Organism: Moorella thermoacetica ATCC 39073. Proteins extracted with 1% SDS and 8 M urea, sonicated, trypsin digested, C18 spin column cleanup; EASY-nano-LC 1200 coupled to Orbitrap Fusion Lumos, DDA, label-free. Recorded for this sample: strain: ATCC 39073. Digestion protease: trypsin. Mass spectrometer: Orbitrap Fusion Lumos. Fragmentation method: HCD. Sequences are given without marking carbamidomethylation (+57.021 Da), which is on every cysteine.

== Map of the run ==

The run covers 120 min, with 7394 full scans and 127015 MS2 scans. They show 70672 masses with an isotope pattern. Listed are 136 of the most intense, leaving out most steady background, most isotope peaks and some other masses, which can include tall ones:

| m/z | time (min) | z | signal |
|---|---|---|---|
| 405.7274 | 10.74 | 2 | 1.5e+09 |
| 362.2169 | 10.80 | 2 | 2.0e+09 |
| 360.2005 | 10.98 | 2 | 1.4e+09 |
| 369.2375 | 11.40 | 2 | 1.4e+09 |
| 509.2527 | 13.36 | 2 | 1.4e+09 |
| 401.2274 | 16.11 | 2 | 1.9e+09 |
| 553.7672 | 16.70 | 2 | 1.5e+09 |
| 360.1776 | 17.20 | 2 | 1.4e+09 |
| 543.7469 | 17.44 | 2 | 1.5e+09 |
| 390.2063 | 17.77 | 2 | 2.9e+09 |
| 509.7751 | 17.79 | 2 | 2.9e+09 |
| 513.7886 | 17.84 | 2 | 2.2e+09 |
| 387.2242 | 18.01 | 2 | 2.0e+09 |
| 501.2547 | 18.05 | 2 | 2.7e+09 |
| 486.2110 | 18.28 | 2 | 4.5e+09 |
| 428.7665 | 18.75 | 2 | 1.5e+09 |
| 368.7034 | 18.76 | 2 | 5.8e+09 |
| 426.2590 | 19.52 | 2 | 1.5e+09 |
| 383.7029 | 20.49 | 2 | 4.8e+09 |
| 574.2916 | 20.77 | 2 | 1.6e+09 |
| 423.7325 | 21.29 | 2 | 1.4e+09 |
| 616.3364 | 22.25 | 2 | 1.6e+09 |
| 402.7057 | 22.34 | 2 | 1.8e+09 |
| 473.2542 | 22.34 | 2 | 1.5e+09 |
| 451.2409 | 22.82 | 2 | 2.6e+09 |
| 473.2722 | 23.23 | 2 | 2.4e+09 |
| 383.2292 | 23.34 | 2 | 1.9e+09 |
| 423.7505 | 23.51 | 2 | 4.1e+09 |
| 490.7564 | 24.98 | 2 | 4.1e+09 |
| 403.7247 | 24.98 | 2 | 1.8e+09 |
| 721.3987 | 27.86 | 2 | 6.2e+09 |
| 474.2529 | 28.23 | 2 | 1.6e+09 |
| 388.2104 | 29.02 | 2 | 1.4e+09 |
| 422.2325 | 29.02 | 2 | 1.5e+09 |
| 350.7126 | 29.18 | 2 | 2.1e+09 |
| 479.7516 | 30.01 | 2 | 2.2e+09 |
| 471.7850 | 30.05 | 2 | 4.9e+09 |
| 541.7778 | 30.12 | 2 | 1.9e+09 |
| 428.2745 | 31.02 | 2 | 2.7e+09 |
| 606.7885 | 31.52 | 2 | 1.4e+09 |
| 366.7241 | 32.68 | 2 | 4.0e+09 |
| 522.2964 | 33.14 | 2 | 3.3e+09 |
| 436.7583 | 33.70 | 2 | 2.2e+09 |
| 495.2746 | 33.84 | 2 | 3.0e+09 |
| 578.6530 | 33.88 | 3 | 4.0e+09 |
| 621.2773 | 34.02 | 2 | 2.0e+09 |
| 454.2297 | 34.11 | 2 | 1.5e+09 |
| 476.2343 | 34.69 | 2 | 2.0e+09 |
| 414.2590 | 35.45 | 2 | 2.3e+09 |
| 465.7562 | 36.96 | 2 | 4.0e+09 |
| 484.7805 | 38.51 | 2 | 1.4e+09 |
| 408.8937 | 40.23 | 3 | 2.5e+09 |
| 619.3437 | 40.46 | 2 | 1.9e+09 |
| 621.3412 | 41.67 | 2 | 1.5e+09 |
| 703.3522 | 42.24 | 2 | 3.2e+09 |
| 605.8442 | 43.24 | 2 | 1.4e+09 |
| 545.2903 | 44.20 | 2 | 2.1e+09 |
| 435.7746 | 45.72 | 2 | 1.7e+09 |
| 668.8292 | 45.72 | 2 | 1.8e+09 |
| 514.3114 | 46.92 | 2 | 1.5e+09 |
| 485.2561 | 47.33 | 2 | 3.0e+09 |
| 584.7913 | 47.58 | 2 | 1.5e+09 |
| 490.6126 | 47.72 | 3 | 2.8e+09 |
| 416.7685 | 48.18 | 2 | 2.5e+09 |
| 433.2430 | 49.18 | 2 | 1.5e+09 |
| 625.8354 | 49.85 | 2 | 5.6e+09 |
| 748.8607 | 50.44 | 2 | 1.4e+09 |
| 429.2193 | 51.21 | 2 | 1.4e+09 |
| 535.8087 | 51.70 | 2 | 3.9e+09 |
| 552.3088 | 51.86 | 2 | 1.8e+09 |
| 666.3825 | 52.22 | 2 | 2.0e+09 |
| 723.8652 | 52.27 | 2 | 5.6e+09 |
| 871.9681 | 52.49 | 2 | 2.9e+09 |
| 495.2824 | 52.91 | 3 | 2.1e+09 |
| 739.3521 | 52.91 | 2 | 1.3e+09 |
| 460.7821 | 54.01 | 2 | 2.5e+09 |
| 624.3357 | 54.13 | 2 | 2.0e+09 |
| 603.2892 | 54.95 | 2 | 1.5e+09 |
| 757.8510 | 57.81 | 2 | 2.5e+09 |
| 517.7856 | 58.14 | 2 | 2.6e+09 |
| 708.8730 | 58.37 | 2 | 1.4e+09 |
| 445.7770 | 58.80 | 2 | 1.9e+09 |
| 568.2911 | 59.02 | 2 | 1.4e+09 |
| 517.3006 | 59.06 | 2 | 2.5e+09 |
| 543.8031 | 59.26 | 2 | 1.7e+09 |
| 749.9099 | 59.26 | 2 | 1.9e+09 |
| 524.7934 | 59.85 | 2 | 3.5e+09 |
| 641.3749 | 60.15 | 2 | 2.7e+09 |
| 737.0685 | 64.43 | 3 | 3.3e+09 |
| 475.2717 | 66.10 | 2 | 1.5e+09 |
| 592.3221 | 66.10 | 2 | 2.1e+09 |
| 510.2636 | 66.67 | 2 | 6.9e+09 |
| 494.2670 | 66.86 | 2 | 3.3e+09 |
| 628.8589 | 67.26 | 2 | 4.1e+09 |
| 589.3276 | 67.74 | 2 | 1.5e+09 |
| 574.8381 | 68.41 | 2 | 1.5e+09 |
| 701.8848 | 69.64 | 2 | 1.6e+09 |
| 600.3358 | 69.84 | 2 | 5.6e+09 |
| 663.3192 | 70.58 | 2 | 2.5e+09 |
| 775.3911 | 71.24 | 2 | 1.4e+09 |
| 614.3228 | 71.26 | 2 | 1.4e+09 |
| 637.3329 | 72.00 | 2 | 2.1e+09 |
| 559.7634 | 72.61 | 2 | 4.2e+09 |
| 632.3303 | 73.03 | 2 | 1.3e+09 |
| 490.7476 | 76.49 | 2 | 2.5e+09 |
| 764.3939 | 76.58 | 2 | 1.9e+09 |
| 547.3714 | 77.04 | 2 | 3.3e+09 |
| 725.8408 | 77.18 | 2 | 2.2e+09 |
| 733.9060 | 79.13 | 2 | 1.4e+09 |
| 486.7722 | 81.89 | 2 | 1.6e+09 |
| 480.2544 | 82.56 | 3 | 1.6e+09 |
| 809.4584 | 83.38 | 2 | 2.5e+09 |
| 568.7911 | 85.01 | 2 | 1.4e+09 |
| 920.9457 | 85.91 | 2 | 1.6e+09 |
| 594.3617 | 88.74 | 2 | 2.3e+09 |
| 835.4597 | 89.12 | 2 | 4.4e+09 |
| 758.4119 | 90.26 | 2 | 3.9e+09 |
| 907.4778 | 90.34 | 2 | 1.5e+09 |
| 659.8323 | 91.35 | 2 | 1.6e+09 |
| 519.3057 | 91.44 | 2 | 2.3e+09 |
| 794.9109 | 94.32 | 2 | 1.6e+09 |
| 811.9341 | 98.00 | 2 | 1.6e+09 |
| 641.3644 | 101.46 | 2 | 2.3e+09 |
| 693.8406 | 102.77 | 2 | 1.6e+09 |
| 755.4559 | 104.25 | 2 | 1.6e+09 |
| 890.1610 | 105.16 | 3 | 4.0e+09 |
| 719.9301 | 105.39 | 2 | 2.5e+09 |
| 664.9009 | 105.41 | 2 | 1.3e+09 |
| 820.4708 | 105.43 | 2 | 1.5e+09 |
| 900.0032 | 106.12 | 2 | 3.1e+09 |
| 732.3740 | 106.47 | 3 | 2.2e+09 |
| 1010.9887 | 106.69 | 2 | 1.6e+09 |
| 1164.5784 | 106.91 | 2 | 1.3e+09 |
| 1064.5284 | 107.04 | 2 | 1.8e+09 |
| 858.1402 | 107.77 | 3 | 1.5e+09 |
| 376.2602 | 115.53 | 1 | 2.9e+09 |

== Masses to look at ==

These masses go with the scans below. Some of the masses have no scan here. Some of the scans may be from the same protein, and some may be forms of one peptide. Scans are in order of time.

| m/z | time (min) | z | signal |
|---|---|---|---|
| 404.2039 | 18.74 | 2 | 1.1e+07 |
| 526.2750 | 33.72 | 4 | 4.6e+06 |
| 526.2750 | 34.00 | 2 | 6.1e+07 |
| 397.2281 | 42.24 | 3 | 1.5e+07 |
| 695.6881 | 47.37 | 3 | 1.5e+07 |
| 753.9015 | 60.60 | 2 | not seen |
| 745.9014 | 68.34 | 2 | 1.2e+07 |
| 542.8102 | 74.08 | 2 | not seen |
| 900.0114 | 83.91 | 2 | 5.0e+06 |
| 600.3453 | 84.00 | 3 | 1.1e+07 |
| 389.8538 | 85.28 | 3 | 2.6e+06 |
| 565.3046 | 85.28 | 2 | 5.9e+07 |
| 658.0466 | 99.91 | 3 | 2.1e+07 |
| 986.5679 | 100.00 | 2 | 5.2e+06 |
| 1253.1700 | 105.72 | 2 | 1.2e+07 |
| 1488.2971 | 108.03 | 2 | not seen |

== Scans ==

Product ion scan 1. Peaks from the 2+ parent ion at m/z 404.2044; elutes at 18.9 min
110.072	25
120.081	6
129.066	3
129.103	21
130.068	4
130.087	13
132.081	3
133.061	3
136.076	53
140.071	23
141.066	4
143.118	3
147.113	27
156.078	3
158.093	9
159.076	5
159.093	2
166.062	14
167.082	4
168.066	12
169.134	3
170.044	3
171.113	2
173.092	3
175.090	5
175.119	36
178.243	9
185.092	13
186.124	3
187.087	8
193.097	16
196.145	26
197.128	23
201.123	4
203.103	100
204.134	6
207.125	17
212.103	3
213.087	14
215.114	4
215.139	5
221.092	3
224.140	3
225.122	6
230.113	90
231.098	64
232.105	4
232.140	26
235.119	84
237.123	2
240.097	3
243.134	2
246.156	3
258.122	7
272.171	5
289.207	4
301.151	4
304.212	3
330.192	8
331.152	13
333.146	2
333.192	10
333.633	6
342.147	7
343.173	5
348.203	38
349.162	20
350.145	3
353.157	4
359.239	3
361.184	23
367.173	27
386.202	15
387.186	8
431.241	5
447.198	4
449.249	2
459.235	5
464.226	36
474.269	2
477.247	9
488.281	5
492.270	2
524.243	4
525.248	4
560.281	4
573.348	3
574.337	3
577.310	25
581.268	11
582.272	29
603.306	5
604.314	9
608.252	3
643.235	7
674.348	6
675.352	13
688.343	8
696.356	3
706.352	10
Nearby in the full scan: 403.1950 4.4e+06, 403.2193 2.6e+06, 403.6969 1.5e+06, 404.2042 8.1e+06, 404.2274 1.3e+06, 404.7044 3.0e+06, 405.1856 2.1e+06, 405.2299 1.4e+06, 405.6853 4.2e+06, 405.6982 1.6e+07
Top hit: TELPHPN
Estimated probability: 99%
Protein: Pyridinium-3,5-bisthiocarboxylic acid mononucleotide nickel insertion protein (larC, Q2RFJ5)
Peak labels:
110.072	H immonium
133.061	y1
203.103	a2
212.103	y2-H2O
213.087	b2-H2O
230.113	y2
231.098	b2
348.203	internal LPH
349.162	y3-H2O
350.145	y3-NH3
367.173	y3
447.198	y4-NH3
464.226	y4
477.247	internal ELPH
560.281	b5-H2O
577.310	y5
675.352	b6
688.343	y6-H2O
706.352	y6

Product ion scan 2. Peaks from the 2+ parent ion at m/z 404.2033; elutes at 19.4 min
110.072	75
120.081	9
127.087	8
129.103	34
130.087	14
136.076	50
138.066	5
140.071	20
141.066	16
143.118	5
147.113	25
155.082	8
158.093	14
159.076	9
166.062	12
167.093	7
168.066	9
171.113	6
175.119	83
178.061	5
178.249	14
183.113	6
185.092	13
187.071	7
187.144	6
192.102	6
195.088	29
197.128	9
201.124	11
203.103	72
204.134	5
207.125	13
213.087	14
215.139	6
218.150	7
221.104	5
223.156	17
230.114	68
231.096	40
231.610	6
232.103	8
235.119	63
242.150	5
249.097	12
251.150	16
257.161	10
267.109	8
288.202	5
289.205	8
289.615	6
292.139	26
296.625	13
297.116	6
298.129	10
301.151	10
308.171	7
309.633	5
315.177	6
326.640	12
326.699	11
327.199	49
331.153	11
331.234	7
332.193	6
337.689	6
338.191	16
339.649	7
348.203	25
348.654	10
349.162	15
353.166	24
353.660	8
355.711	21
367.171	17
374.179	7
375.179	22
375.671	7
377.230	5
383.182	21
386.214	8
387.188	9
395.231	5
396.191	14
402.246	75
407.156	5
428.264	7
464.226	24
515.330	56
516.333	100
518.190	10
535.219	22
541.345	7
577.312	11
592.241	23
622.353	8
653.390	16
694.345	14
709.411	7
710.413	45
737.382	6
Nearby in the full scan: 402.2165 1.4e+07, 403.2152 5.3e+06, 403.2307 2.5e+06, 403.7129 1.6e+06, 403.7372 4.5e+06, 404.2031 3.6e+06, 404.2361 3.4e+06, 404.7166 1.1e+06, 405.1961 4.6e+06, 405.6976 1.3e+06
Same precursor as scan 1 and at about the same time. The peaks in common include scan 1's b2, y2, y3, y4 and y5.
Top hit: TELPHPN
Estimated probability: 50%
Protein: Pyridinium-3,5-bisthiocarboxylic acid mononucleotide nickel insertion protein (larC, Q2RFJ5), if the peptide is right
Peak labels:
110.072	H immonium
203.103	a2
213.087	b2-H2O
230.114	y2
231.096	b2
349.162	y3-H2O
367.171	y3
464.226	y4
577.312	y5

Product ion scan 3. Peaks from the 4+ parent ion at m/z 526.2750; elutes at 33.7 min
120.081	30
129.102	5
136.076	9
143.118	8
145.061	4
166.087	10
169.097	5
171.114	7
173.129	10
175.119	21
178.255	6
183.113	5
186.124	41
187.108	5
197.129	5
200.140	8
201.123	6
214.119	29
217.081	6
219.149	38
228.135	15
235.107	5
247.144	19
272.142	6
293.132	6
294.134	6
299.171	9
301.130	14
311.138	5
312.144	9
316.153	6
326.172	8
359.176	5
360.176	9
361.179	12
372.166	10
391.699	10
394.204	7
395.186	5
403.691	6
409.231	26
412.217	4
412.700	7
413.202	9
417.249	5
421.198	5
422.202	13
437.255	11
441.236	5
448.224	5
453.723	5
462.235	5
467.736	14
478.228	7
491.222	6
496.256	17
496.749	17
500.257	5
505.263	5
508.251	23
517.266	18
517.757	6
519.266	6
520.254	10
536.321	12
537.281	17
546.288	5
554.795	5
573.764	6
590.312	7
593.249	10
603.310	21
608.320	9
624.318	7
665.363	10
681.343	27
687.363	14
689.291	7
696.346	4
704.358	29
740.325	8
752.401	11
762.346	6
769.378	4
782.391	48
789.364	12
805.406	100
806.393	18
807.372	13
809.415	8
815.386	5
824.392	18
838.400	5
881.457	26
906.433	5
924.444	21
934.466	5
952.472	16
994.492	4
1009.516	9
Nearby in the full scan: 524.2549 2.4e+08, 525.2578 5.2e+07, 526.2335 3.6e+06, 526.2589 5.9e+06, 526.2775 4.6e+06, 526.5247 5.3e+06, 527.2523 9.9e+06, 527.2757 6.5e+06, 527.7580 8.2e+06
Top hit: QHSIAATDVAVQVTGSQPHR
Estimated probability: 98%
Protein: Pyridinium-3,5-bisthiocarboxylic acid mononucleotide nickel insertion protein (larC, Q2RFJ5)
Peak labels:
175.119	y1
299.171	internal AVQ
316.153	internal TDV
391.699	y7^2
403.691	b8-H2O^2
409.231	y3
412.700	b8^2
441.236	y8^2
448.224	b4-H2O
453.723	b9-NH3^2
462.235	b9^2
496.256	y9-H2O^2
496.749	y9-NH3^2
505.263	y9^2
519.266	b5-H2O
520.254	b5-NH3
537.281	b5
546.288	y16^3
554.795	y10^2
590.312	y11^2
608.320	b6
624.318	y5
681.343	y6
782.391	y7
806.393	b8-H2O
807.372	b8-NH3
824.392	b8
881.457	y8
906.433	b9-NH3
994.492	b10
1009.516	y9
Further peaks fit a co-eluting peptide: VFTTGEIER (2+, m/z 526.28): b2 247.144, y3 417.249, y5 603.310, y6 704.358, y7 805.406, y8 952.472

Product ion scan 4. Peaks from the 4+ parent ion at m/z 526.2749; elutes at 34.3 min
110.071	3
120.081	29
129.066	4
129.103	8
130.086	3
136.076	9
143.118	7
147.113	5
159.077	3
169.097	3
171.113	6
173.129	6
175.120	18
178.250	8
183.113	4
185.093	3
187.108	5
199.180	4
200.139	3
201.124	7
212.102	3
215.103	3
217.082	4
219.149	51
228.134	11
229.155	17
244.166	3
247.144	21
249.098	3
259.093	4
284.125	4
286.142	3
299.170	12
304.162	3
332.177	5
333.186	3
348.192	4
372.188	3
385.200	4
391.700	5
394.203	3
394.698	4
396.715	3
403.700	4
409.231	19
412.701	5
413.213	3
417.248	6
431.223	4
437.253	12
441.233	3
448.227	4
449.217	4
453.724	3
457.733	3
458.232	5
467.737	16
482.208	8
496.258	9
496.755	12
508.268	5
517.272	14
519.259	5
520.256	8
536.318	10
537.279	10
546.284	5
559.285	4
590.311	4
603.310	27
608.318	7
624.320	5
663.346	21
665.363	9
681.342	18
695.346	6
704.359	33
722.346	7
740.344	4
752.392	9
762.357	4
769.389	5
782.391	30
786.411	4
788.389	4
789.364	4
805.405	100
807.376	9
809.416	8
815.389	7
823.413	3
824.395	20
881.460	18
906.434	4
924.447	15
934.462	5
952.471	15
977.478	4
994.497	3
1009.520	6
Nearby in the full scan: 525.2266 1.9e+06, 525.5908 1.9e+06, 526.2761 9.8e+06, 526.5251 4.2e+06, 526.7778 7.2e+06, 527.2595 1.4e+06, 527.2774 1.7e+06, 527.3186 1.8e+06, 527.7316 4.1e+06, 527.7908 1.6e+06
Same precursor as scan 3. The peaks in common include that scan's y6, y7, y7^2, y8, y8^2, y9, y11^2 and y16^3.
Top hit: QHSIAATDVAVQVTGSQPHR
Estimated probability: 98%
Protein: Pyridinium-3,5-bisthiocarboxylic acid mononucleotide nickel insertion protein (larC, Q2RFJ5)
Peak labels:
110.071	H immonium
175.120	y1
249.098	b2-NH3
286.142	internal DVA
299.170	internal AVQ
391.700	y7^2
403.700	b8-H2O^2
409.231	y3
412.701	b8^2
441.233	y8^2
448.227	b4-H2O
449.217	b4-NH3
453.724	b9-NH3^2
496.258	y9-H2O^2
496.755	y9-NH3^2
520.256	b5-NH3
537.279	b5
546.284	y16^3
590.311	y11^2
608.318	b6
624.320	y5
681.342	y6
782.391	y7
807.376	b8-NH3
824.395	b8
881.460	y8
906.434	b9-NH3
977.478	b10-NH3
994.497	b10
1009.520	y9
Further peaks fit a co-eluting peptide: VFTTGEIER (2+, m/z 526.28): b2 247.144, y2 304.162, b3 348.192, y3 417.248, y5 603.310, y6 704.359, y7 805.405, y8 952.471

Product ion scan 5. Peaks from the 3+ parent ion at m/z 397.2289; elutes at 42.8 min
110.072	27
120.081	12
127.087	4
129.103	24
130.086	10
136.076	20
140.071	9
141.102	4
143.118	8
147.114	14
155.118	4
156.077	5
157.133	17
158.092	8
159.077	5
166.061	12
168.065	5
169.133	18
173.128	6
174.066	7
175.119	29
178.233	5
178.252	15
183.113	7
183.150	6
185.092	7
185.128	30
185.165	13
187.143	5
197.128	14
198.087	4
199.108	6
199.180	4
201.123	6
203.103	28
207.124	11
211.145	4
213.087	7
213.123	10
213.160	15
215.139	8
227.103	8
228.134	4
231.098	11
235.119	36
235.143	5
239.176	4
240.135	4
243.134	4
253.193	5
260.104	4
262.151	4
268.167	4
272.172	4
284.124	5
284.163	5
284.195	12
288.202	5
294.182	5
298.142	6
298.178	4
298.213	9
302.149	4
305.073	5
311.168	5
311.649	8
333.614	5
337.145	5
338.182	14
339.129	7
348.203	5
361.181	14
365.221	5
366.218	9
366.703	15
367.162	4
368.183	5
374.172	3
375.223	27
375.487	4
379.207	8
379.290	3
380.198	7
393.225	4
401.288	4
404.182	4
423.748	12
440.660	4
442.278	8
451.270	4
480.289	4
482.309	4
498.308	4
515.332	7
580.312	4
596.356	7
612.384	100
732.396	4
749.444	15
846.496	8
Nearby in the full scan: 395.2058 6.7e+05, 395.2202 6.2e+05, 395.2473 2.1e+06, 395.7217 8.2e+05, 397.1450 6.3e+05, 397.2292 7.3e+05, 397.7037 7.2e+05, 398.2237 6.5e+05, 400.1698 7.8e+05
Relative to scan 1, the neutral mass is about 382.27 Da heavier. Recurring here: that scan's b2. Shifted by that mass: that scan's y1 to 515.332 (y4 here), y2 to 612.384 (y5 here), y3 to 749.444 (y6 here), y4 to 846.496 (y7 here).
Top hit: TELPHPNLLR
Estimated probability: 99%
Protein: Pyridinium-3,5-bisthiocarboxylic acid mononucleotide nickel insertion protein (larC, Q2RFJ5)
Peak labels:
110.072	H immonium
158.092	y1-NH3
175.119	y1
203.103	a2
213.087	b2-H2O
231.098	b2
288.202	y2
298.178	y5-NH3^2
338.182	b6^2
348.203	internal LPH
375.223	y6^2
401.288	y3
423.748	y7^2
480.289	y8^2
498.308	y4-NH3
515.332	y4
612.384	y5
749.444	y6
846.496	y7

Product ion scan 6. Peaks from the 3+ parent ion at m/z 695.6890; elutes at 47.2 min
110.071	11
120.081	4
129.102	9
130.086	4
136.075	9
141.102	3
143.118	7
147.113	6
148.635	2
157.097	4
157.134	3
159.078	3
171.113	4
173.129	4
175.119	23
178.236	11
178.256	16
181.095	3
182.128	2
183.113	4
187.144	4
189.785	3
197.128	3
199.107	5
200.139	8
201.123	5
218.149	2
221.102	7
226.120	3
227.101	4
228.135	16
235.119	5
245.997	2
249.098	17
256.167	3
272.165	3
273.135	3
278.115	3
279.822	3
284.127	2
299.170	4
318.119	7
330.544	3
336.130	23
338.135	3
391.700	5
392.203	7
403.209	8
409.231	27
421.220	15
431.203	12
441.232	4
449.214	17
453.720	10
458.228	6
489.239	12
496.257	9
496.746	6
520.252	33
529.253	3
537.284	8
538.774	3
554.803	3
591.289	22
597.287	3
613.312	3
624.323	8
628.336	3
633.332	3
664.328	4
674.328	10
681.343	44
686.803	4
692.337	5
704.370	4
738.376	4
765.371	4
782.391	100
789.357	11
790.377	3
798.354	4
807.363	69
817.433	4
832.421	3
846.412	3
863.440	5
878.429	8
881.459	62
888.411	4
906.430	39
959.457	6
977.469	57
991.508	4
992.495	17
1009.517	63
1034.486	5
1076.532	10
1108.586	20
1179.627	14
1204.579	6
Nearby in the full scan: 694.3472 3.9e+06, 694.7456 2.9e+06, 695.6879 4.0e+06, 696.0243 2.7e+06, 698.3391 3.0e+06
Against scan 4, the neutral mass is about 17.03 Da lighter. The peaks in common include that scan's y3, y5, y6, y7, y7^2, y8, y8^2 and y9. Moved by the same mass: scan 4's b5 to 520.252, b6 to 591.289, b8 to 807.363, b10 to 977.469.
Top hit: [Gln->pyro-Glu]-QHSIAATDVAVQVTGSQPHR
Estimated probability: 99%
Protein: Pyridinium-3,5-bisthiocarboxylic acid mononucleotide nickel insertion protein (larC, Q2RFJ5)
Peak labels:
110.071	H immonium
143.118	internal VA-CO
159.078	internal TG
171.113	internal VA
173.129	internal SI-CO
175.119	y1
183.113	internal SI-H2O
200.139	internal VQ-CO
201.123	internal SI
221.102	a2
226.120	internal QP
228.135	internal VQ
235.119	internal PH
249.098	b2
256.167	internal IAA
299.170	internal AVQ
318.119	b3-H2O
336.130	b3
391.700	y7^2
392.203	y3-NH3
409.231	y3
421.220	a4
431.203	b4-H2O
441.232	y8^2
449.214	b4
453.720	b9^2
489.239	b10^2
496.257	y9-H2O^2
496.746	y9-NH3^2
520.252	b5
537.284	y4
538.774	b11^2
591.289	b6
624.323	y5
674.328	b7-H2O
681.343	y6
692.337	b7
765.371	y7-NH3
782.391	y7
789.357	b8-H2O
807.363	b8
878.429	b18-H2O^2
881.459	y8
906.430	b9
959.457	b10-H2O
977.469	b10
991.508	y9-H2O
992.495	y9-NH3
1009.517	y9
1076.532	b11
1108.586	y10
1179.627	y11

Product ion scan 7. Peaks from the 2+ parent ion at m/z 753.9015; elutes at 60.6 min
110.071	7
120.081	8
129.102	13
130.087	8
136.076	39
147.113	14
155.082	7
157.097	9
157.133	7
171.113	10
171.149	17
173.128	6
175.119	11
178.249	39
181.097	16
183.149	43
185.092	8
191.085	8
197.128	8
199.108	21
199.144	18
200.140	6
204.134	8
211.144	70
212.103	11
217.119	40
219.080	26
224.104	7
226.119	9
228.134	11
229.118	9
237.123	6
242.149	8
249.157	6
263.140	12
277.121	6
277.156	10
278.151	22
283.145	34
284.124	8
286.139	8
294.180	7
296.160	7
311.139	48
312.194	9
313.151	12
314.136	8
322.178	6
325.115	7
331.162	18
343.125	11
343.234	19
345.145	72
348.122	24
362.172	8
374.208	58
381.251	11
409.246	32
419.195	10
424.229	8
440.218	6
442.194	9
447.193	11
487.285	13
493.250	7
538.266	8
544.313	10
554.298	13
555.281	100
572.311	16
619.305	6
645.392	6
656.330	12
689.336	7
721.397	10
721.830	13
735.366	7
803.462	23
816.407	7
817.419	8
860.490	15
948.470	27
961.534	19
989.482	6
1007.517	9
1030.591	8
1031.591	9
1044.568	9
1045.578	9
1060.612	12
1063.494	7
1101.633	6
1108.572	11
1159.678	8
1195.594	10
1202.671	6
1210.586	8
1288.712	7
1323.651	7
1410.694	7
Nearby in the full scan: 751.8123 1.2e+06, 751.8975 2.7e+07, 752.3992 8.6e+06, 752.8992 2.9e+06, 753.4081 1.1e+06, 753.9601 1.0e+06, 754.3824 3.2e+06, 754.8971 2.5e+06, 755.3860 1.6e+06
Top hit: M[Oxidation]AEVVTPYGTVPVK
Estimated probability: 90%
Protein: Pyridinium-3,5-bisthiocarboxylic acid mononucleotide nickel insertion protein (larC, Q2RFJ5)
Peak labels:
129.102	y1-H2O
130.087	y1-NH3
136.076	Y immonium
147.113	y1
155.082	b2-CH4SO
191.085	a2
219.080	b2
284.124	b3-CH4SO
343.234	y3
348.122	b3
419.195	a4
447.193	b4
860.490	y8
961.534	y9
1060.612	y10
1159.678	y11
1288.712	y12

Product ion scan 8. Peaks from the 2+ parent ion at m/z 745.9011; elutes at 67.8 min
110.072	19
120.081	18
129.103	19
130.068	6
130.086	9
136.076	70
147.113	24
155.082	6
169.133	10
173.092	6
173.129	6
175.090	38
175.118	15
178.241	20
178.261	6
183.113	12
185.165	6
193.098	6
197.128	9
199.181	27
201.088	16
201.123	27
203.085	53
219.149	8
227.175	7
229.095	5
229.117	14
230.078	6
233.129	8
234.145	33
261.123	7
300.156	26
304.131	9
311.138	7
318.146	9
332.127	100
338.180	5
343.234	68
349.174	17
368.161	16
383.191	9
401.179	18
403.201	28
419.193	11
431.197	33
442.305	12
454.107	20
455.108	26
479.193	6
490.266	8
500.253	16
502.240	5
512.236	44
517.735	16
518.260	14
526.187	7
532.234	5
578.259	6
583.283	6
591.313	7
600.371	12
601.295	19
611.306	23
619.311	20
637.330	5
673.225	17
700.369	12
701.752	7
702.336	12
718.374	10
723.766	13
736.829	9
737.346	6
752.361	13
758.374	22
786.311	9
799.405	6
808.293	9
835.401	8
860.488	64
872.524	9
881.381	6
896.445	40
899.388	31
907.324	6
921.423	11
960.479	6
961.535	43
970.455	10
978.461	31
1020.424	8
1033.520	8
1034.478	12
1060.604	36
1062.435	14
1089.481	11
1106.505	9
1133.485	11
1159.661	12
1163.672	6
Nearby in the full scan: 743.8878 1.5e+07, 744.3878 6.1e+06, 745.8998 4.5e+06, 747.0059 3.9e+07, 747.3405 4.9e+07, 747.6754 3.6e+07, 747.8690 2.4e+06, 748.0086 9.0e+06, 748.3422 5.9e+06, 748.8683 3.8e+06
Compared with scan 7, this peptide measures about 16.00 Da lighter. Recurring here: that scan's y1, y3, y8, y9 and y10. Moved by the same mass: that scan's b2 to 203.085, b3 to 332.127, b4 to 431.197.
Top hit: MAEVVTPYGTVPVK
Estimated probability: 99%
Protein: Pyridinium-3,5-bisthiocarboxylic acid mononucleotide nickel insertion protein (larC, Q2RFJ5)
Peak labels:
129.103	y1-H2O
130.086	y1-NH3
136.076	Y immonium
147.113	y1
175.090	a2
203.085	b2
300.156	internal AEV
304.131	a3
318.146	internal PYG
332.127	b3
343.234	y3
403.201	a4
419.193	internal TPYG
431.197	b4
442.305	y4
518.260	internal PYGTV
600.371	y6
860.488	y8
961.535	y9
1060.604	y10

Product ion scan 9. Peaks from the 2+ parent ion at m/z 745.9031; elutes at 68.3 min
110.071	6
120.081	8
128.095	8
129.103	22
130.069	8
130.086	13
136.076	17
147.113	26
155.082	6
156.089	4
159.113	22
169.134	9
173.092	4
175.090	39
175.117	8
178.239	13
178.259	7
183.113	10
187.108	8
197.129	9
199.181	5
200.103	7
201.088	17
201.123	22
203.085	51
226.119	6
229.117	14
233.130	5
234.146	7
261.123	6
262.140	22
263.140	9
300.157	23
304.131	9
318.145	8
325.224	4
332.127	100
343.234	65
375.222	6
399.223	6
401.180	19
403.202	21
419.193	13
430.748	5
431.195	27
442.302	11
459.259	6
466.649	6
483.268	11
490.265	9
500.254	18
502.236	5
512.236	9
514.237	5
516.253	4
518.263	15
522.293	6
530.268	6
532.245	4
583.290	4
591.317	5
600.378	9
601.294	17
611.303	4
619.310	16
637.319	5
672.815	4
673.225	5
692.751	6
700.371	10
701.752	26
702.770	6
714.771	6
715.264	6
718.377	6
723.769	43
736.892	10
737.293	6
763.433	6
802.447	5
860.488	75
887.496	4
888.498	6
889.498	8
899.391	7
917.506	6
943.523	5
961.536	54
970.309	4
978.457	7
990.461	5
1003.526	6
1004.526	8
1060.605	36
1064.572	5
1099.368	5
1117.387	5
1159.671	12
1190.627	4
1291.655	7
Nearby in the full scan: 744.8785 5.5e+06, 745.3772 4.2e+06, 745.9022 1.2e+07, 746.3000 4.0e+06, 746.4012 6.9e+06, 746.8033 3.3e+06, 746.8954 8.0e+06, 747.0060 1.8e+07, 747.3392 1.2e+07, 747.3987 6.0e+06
The same precursor as scan 8. The peaks in common include that scan's b4, y1, y3, y4, y6, y8, y9 and y10.
Top hit: MAEVVTPYGTVPVK
Estimated probability: 99%
Protein: Pyridinium-3,5-bisthiocarboxylic acid mononucleotide nickel insertion protein (larC, Q2RFJ5)
Peak labels:
129.103	y1-H2O
130.086	y1-NH3
136.076	Y immonium
147.113	y1
169.134	internal VP-CO
173.092	internal AE-CO
175.090	a2
183.113	internal VT-H2O
197.129	internal VP
201.088	internal AE
201.123	internal VT
203.085	b2
229.117	internal EV
233.130	internal PY-CO
261.123	internal PY
300.157	internal AEV
304.131	a3
318.145	internal PYG
325.224	y3-H2O
332.127	b3
343.234	y3
399.223	internal AEVV
403.202	a4
419.193	internal TPYG
430.748	y8^2
431.195	b4
442.302	y4
518.263	internal PYGTV
522.293	y10-NH3^2
530.268	b5
600.378	y6
736.892	precursor-H2O^2
763.433	y7
860.488	y8
943.523	y9-H2O
961.536	y9
1060.605	y10
1159.671	y11

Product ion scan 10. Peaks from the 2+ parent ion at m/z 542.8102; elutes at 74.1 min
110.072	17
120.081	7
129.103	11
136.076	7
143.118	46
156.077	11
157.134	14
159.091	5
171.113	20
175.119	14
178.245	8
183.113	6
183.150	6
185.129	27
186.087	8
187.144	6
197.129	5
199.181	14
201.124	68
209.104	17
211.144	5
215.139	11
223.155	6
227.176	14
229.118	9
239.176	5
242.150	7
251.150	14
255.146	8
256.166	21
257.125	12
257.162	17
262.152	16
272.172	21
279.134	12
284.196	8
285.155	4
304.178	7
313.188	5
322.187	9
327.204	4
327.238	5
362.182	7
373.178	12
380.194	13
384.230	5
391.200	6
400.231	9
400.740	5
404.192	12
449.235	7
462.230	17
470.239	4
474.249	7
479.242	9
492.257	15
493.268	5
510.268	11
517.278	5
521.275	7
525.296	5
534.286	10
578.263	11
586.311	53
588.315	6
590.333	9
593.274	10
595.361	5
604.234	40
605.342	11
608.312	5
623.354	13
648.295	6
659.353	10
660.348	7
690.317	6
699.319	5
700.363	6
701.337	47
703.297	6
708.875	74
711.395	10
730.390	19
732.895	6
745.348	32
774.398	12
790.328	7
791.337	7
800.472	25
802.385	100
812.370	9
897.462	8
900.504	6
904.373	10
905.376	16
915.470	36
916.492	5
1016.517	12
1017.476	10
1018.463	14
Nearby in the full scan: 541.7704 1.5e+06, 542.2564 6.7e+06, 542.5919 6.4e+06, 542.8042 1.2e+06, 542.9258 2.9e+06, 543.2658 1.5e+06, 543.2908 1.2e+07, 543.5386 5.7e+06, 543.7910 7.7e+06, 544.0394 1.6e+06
Top hit: LAAVAAAIFTH
Estimated probability: 90%
Protein: Pyridinium-3,5-bisthiocarboxylic acid mononucleotide nickel insertion protein (larC, Q2RFJ5)
Peak labels:
110.072	H immonium
120.081	F immonium
156.077	y1
157.134	a2
185.129	b2
256.166	b3
257.125	y2
404.192	y3
517.278	y4
588.315	y5
659.353	y6
730.390	y7
900.504	y9

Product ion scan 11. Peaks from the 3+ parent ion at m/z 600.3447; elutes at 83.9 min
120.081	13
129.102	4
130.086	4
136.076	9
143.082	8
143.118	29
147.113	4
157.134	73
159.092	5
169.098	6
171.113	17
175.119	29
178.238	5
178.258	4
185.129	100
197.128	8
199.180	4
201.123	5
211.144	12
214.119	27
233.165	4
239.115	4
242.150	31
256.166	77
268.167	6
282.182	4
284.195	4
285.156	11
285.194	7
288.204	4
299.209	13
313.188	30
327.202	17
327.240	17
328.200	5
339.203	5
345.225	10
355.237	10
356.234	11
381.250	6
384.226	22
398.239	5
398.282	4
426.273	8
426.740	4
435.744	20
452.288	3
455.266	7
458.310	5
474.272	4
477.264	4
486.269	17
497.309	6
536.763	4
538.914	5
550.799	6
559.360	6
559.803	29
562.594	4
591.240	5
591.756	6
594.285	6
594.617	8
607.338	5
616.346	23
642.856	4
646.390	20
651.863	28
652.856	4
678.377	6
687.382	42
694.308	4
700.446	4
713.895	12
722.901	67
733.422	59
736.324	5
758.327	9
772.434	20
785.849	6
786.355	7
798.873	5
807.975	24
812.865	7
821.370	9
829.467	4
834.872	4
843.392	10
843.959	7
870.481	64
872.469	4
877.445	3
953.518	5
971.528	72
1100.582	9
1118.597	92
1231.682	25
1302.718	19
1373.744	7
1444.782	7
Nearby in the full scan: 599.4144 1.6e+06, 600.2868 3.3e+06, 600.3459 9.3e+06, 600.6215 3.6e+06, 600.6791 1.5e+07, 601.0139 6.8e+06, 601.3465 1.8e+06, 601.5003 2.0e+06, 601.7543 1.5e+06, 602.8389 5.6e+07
Relative to scan 10, the neutral mass is about 714.41 Da heavier. Shared peaks include that scan's b2 and b3. Moved by the same mass: that scan's y1 to 870.481 (y8 here), y2 to 971.528 (y9 here), y3 to 1118.597 (y10 here), y4 to 1231.682 (y11 here), y5 to 1302.718 (y12 here).
Top hit: LAAVAAAIFTHSSTLGLR
Estimated probability: 99%
Protein: Pyridinium-3,5-bisthiocarboxylic acid mononucleotide nickel insertion protein (larC, Q2RFJ5)
Peak labels:
120.081	F immonium
143.082	internal AA
143.118	internal AV-CO
157.134	a2
171.113	internal AV
175.119	y1
185.129	b2
214.119	internal AAA
239.115	internal TH
242.150	internal AAV
256.166	b3
288.204	y2
313.188	internal AAVA
327.202	internal AAAI
327.240	a4
328.200	y3-NH3
345.225	y3
355.237	b4
426.273	b5
426.740	y8-H2O^2
435.744	y8^2
458.310	y4
477.264	y9-H2O^2
486.269	y9^2
497.309	b6
550.799	y10-H2O^2
559.360	y5
559.803	y10^2
607.338	y11-H2O^2
616.346	y11^2
642.856	y12-H2O^2
646.390	y6
651.863	y12^2
678.377	y13-H2O^2
687.382	y13^2
713.895	y14-H2O^2
722.901	y14^2
733.422	y7
772.434	y15^2
870.481	y8
953.518	y9-H2O
971.528	y9
1100.582	y10-H2O
1118.597	y10
1231.682	y11
1302.718	y12
1373.744	y13
1444.782	y14

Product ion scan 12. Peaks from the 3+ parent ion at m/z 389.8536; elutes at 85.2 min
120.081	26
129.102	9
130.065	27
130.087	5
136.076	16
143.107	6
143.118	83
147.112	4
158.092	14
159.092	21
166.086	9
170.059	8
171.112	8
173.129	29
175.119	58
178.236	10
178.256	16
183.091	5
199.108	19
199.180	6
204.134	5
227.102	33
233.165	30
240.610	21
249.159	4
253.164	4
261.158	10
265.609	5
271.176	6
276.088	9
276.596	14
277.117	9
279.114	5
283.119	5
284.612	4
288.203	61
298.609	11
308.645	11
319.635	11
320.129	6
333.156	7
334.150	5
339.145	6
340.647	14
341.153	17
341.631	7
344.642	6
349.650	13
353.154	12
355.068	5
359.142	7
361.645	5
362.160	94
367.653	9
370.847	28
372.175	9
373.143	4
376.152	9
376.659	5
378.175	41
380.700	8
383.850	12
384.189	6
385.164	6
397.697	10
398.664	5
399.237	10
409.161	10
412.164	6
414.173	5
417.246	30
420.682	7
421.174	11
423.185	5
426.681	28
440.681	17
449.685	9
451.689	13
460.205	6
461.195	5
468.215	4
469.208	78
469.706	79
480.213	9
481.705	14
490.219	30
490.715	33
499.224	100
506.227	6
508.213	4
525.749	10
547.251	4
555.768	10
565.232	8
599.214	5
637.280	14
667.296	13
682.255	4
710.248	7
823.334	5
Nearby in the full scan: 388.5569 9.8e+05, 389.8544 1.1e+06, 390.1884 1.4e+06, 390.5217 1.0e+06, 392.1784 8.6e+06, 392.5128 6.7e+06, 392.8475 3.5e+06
Top hit: GLGLEGWELR with a calcium ion in place of two protons (+37.947 Da) (unlocalised)
Estimated probability: 90%
Protein: Pyridinium-3,5-bisthiocarboxylic acid mononucleotide nickel insertion protein (larC, Q2RFJ5)
Peak labels:
143.118	a2
158.092	y1-NH3
159.092	W immonium
171.112	b2
175.119	y1
271.176	y2-NH3
288.203	y2
370.847	y9^3
383.850	precursor-H2O^3
399.237	y3-H2O
414.173	y6^2
417.246	y3
480.213	a5
490.219	y8-H2O^2
490.715	y8-NH3^2
499.224	y8^2
508.213	b5
547.251	y9-NH3^2
555.768	y9^2
565.232	b6

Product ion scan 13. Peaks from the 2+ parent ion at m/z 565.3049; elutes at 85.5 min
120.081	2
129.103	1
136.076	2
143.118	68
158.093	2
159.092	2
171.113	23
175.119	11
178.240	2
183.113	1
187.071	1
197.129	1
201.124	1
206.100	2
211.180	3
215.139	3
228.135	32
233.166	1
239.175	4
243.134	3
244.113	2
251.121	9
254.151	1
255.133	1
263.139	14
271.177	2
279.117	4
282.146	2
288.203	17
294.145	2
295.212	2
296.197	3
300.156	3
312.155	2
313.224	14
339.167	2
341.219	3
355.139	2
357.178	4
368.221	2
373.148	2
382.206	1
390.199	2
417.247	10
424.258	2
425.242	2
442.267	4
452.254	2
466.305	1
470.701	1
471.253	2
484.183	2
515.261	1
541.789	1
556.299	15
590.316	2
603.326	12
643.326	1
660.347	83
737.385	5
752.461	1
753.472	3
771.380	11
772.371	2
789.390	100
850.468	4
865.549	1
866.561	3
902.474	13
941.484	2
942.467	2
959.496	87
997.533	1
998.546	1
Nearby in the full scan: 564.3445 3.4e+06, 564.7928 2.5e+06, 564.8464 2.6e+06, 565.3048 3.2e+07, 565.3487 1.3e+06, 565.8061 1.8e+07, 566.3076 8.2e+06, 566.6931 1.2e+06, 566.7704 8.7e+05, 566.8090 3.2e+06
Relative to scan 12, this peptide measures about 37.94 Da lighter. Recurring here: scan 12's b2, y1, y2 and y3.
Top hit: GLGLEGWELR
Estimated probability: 99%
Protein: Pyridinium-3,5-bisthiocarboxylic acid mononucleotide nickel insertion protein (larC, Q2RFJ5)
Peak labels:
143.118	a2
158.093	y1-NH3
159.092	W immonium
171.113	b2
175.119	y1
187.071	internal EG
215.139	internal LE-CO
228.135	b3
243.134	internal LE
271.177	y2-NH3
282.146	internal GLE-H2O
288.203	y2
300.156	internal GLE
313.224	a4
341.219	b4
357.178	internal GLEG
417.247	y3
452.254	b5-H2O
556.299	precursor-H2O^2
603.326	y4
643.326	y5-NH3
660.347	y5
771.380	y6-H2O
789.390	y6
902.474	y7
941.484	y8-H2O
942.467	y8-NH3
959.496	y8
Further peaks fit a co-eluting peptide: MFIFSLNEK (2+, m/z 564.79): b2 279.117, y3 390.199, y5 590.316, y6 737.385, y7 850.468, y8 997.533

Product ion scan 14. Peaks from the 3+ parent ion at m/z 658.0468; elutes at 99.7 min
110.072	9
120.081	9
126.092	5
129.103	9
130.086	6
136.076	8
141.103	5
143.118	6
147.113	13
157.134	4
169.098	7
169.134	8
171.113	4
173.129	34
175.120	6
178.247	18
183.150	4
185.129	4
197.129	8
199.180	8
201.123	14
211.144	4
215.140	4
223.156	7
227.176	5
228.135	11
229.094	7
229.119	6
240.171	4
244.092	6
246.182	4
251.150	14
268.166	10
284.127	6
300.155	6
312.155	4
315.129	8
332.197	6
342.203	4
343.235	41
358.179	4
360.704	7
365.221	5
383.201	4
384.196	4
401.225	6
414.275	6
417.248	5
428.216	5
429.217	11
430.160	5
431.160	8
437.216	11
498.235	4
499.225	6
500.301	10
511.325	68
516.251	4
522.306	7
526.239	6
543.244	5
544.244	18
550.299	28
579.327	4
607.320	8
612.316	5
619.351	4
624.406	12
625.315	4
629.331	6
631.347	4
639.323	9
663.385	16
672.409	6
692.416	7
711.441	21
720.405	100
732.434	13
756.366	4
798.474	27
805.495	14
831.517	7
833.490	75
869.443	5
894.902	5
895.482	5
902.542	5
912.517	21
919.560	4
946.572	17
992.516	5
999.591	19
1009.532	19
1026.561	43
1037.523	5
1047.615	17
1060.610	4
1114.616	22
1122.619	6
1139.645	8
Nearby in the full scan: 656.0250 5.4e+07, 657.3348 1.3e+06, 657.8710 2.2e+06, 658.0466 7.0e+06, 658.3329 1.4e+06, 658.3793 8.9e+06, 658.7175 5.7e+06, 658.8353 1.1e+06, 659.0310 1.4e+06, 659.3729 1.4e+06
Top hit: HLADILGLINNSSLPAPVK
Estimated probability: 99%
Protein: Pyridinium-3,5-bisthiocarboxylic acid mononucleotide nickel insertion protein (larC, Q2RFJ5)
Peak labels:
110.072	H immonium
129.103	y1-H2O
130.086	y1-NH3
141.103	internal PA-CO
143.118	internal LG-CO
147.113	y1
157.134	internal LA-CO
169.098	internal PA
169.134	internal PV-CO
171.113	internal LG
183.150	internal LP-CO
185.129	internal LA
197.129	internal PV
199.180	internal IL-CO
211.144	internal LP
223.156	a2
227.176	internal IL
228.135	internal IN
229.094	internal NN
229.119	internal DI
246.182	y2
251.150	b2
268.166	internal APV
300.155	internal LAD
332.197	b6^2
342.203	internal DIL
343.235	y3
360.704	b7^2
365.221	internal PAPV
414.275	y4
417.248	b8^2
437.216	b4
511.325	y5
522.306	a5
550.299	b5
579.327	b11-NH3^2
624.406	y6
631.347	b12^2
663.385	b6
711.441	y7
720.405	b7
798.474	y8
805.495	a8
833.490	b8
895.482	y9-NH3
912.517	y9
946.572	b9
1009.532	y10-NH3
1026.561	y10
1060.610	b10
1122.619	y11-NH3
1139.645	y11
Further peaks fit a co-eluting peptide: TVDPAVLEMLVK (2+, m/z 657.87): b2 201.123, y5 619.351, y6 732.434, y8 902.542, y9 999.591, y10 1114.616

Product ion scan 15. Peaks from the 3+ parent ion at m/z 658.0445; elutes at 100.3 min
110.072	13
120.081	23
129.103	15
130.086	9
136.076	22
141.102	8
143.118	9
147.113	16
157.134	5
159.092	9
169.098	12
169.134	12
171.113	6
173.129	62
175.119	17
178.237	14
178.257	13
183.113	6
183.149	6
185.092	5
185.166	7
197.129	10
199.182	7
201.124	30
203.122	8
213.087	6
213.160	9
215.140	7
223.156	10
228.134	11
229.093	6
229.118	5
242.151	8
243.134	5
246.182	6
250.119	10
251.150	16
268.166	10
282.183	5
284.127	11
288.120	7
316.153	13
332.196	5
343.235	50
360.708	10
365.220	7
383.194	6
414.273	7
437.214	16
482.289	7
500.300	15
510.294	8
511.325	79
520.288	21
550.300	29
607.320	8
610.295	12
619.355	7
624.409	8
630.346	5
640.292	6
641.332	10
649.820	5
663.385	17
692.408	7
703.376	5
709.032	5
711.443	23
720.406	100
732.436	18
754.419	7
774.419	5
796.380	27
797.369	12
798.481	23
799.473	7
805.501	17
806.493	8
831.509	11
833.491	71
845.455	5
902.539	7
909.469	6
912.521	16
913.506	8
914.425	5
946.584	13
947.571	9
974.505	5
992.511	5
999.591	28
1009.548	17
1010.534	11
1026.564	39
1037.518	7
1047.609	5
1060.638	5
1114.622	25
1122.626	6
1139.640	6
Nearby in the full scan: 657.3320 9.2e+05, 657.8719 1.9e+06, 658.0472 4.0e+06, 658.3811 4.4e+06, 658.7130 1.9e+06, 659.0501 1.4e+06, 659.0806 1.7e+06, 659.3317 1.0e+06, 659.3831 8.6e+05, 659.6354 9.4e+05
The same precursor as scan 14. Recurring here: scan 14's y4, y5, y6, y7, y8, y9, y10 and y11.
Top hit: HLADILGLINNSSLPAPVK
Estimated probability: 99%
Protein: Pyridinium-3,5-bisthiocarboxylic acid mononucleotide nickel insertion protein (larC, Q2RFJ5)
Peak labels:
110.072	H immonium
129.103	y1-H2O
130.086	y1-NH3
141.102	internal PA-CO
143.118	internal LG-CO
147.113	y1
169.098	internal PA
169.134	internal PV-CO
171.113	internal LG
197.129	internal PV
223.156	a2
228.134	internal IN
229.093	internal NN
229.118	internal DI
246.182	y2
251.150	b2
268.166	internal APV
282.183	internal LPA
332.196	b6^2
343.235	y3
360.708	b7^2
365.220	internal PAPV
414.273	y4
437.214	b4
511.325	y5
550.300	b5
624.409	y6
663.385	b6
692.408	a7
711.443	y7
720.406	b7
798.481	y8
805.501	a8
833.491	b8
912.521	y9
1026.564	y10
1122.626	y11-NH3
1139.640	y11
Further peaks fit a co-eluting peptide: TVDPAVLEMLVK (2+, m/z 657.87): b2 201.124, b3 316.153, y6 732.436, y8 902.539, y9 999.591, y10 1114.622

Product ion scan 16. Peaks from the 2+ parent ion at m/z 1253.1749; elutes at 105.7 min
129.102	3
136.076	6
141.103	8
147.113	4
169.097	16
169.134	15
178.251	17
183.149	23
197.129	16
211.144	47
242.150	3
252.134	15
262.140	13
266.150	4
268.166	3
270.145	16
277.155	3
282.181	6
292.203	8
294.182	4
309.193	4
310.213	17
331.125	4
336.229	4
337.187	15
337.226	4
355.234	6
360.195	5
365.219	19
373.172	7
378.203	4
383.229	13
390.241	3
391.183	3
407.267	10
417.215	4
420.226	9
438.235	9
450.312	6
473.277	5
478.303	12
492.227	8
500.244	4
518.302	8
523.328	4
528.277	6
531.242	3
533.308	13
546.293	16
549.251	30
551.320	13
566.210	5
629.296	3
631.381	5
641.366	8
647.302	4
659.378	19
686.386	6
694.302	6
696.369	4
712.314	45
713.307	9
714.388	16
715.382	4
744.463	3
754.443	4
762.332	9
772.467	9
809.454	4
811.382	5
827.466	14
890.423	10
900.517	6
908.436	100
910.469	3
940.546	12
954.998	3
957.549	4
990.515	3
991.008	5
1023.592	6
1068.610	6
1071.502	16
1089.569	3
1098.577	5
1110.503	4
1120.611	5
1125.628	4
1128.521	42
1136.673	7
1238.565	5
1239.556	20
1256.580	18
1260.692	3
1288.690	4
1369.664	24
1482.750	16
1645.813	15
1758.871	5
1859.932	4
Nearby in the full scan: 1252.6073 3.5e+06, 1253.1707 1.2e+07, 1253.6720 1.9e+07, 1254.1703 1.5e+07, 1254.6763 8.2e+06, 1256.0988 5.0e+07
Top hit: LPVPAPATLYLLQGYPVYGTEDK
Estimated probability: 99%
Protein: Pyridinium-3,5-bisthiocarboxylic acid mononucleotide nickel insertion protein (larC, Q2RFJ5)
Peak labels:
129.102	y1-H2O
136.076	Y immonium
141.103	internal PA-CO
147.113	y1
169.097	internal PA
169.134	internal PV-CO
183.149	a2
197.129	internal PV
211.144	b2
242.150	internal LQ
252.134	internal PAT-H2O
262.140	y2
266.150	internal PAP
268.166	internal VPA
270.145	internal PAT
277.155	internal LY
292.203	b3-H2O
294.182	internal PVP
310.213	b3
337.187	internal PAPA
355.234	internal LLQ
360.195	internal YPV
365.219	internal PVPA
373.172	y3-H2O
378.203	internal TLY
383.229	internal PATL
390.241	internal LYL
391.183	y3
407.267	b4
417.215	internal GYPV
438.235	internal PAPAT
478.303	b5
492.227	y4
531.242	y5-H2O
533.308	internal PVPAPA
546.293	internal PATLY
549.251	y5
551.320	internal PAPATL
647.302	internal PVYGTE
659.378	internal PATLYL
694.302	y6-H2O
712.314	y6
811.382	y7
890.423	y8-H2O
908.436	y8
1023.592	b10
1071.502	y9
1089.569	y20-H2O^2
1110.503	y10-H2O
1128.521	y10
1136.673	b11
1238.565	y11-H2O
1239.556	y11-NH3
1256.580	y11
1369.664	y12
1482.750	y13
1645.813	y14
1859.932	y16

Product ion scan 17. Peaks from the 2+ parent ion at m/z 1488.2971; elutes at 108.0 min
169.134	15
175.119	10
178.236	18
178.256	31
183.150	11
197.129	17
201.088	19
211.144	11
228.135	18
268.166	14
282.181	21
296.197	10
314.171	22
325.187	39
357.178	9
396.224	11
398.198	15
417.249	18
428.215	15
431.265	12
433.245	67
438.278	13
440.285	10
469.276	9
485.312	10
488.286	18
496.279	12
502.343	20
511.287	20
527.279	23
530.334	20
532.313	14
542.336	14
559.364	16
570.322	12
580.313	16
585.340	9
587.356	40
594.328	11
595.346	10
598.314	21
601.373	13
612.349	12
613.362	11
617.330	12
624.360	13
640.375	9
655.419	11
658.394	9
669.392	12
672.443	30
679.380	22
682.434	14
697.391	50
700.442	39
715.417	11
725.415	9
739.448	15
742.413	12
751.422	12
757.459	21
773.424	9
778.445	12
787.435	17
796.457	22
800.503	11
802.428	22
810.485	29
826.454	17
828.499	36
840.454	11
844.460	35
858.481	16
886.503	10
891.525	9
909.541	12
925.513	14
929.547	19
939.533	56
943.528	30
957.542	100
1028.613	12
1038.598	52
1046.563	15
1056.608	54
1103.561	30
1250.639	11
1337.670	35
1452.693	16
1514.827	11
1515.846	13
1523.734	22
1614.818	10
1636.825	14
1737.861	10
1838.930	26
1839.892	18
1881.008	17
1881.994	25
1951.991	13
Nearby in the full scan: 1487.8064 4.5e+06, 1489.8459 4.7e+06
Top hit: AELVTPTGAALITTLADSFGPFPAMNLTR
Estimated probability: 90%
Protein: Pyridinium-3,5-bisthiocarboxylic acid mononucleotide nickel insertion protein (larC, Q2RFJ5)
Peak labels:
175.119	y1
201.088	b2
314.171	b3
496.279	b5-H2O
802.428	y7
840.454	b9
1046.563	y9
1103.561	y10
1250.639	y11
1337.670	y12
1452.693	y13
1523.734	y14
1636.825	y15
1737.861	y16
1838.930	y17
1951.991	y18

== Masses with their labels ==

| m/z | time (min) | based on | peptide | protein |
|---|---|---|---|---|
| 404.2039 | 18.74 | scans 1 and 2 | TELPHPN | larC |
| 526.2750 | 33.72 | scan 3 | QHSIAATDVAVQVTGSQPHR | larC |
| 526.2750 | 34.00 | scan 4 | QHSIAATDVAVQVTGSQPHR | larC |
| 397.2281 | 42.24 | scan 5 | TELPHPNLLR | larC |
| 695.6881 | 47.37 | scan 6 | [Gln->pyro-Glu]-QHSIAATDVAVQVTGSQPHR | larC |
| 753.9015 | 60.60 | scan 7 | M[Oxidation]AEVVTPYGTVPVK | larC |
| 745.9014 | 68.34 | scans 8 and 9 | MAEVVTPYGTVPVK | larC |
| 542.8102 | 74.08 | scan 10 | LAAVAAAIFTH | larC |
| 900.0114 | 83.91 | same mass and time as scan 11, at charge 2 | LAAVAAAIFTHSSTLGLR | larC |
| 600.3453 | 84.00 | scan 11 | LAAVAAAIFTHSSTLGLR | larC |
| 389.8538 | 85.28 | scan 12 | GLGLEGWELR with a calcium ion in place of two protons (+37.947 Da) (unlocalised) | larC |
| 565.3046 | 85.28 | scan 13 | GLGLEGWELR | larC |
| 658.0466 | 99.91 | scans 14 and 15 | HLADILGLINNSSLPAPVK | larC |
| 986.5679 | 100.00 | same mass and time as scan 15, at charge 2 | HLADILGLINNSSLPAPVK | larC |
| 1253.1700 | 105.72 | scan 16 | LPVPAPATLYLLQGYPVYGTEDK | larC |
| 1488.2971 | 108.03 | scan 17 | AELVTPTGAALITTLADSFGPFPAMNLTR | larC |

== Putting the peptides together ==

- Scans 1, 3, 4, 5, 6, 7, 8, 9, 10, 11, 12, 13, 14, 15, 16 and 17: 10 peptides of Pyridinium-3,5-bisthiocarboxylic acid mononucleotide nickel insertion protein (larC, Q2RFJ5). These scans cover residues 37-46, 52-90, 163-214, 222-231, 303-320 and 333-346 of its 396 residues. Scan 2 may belong here too.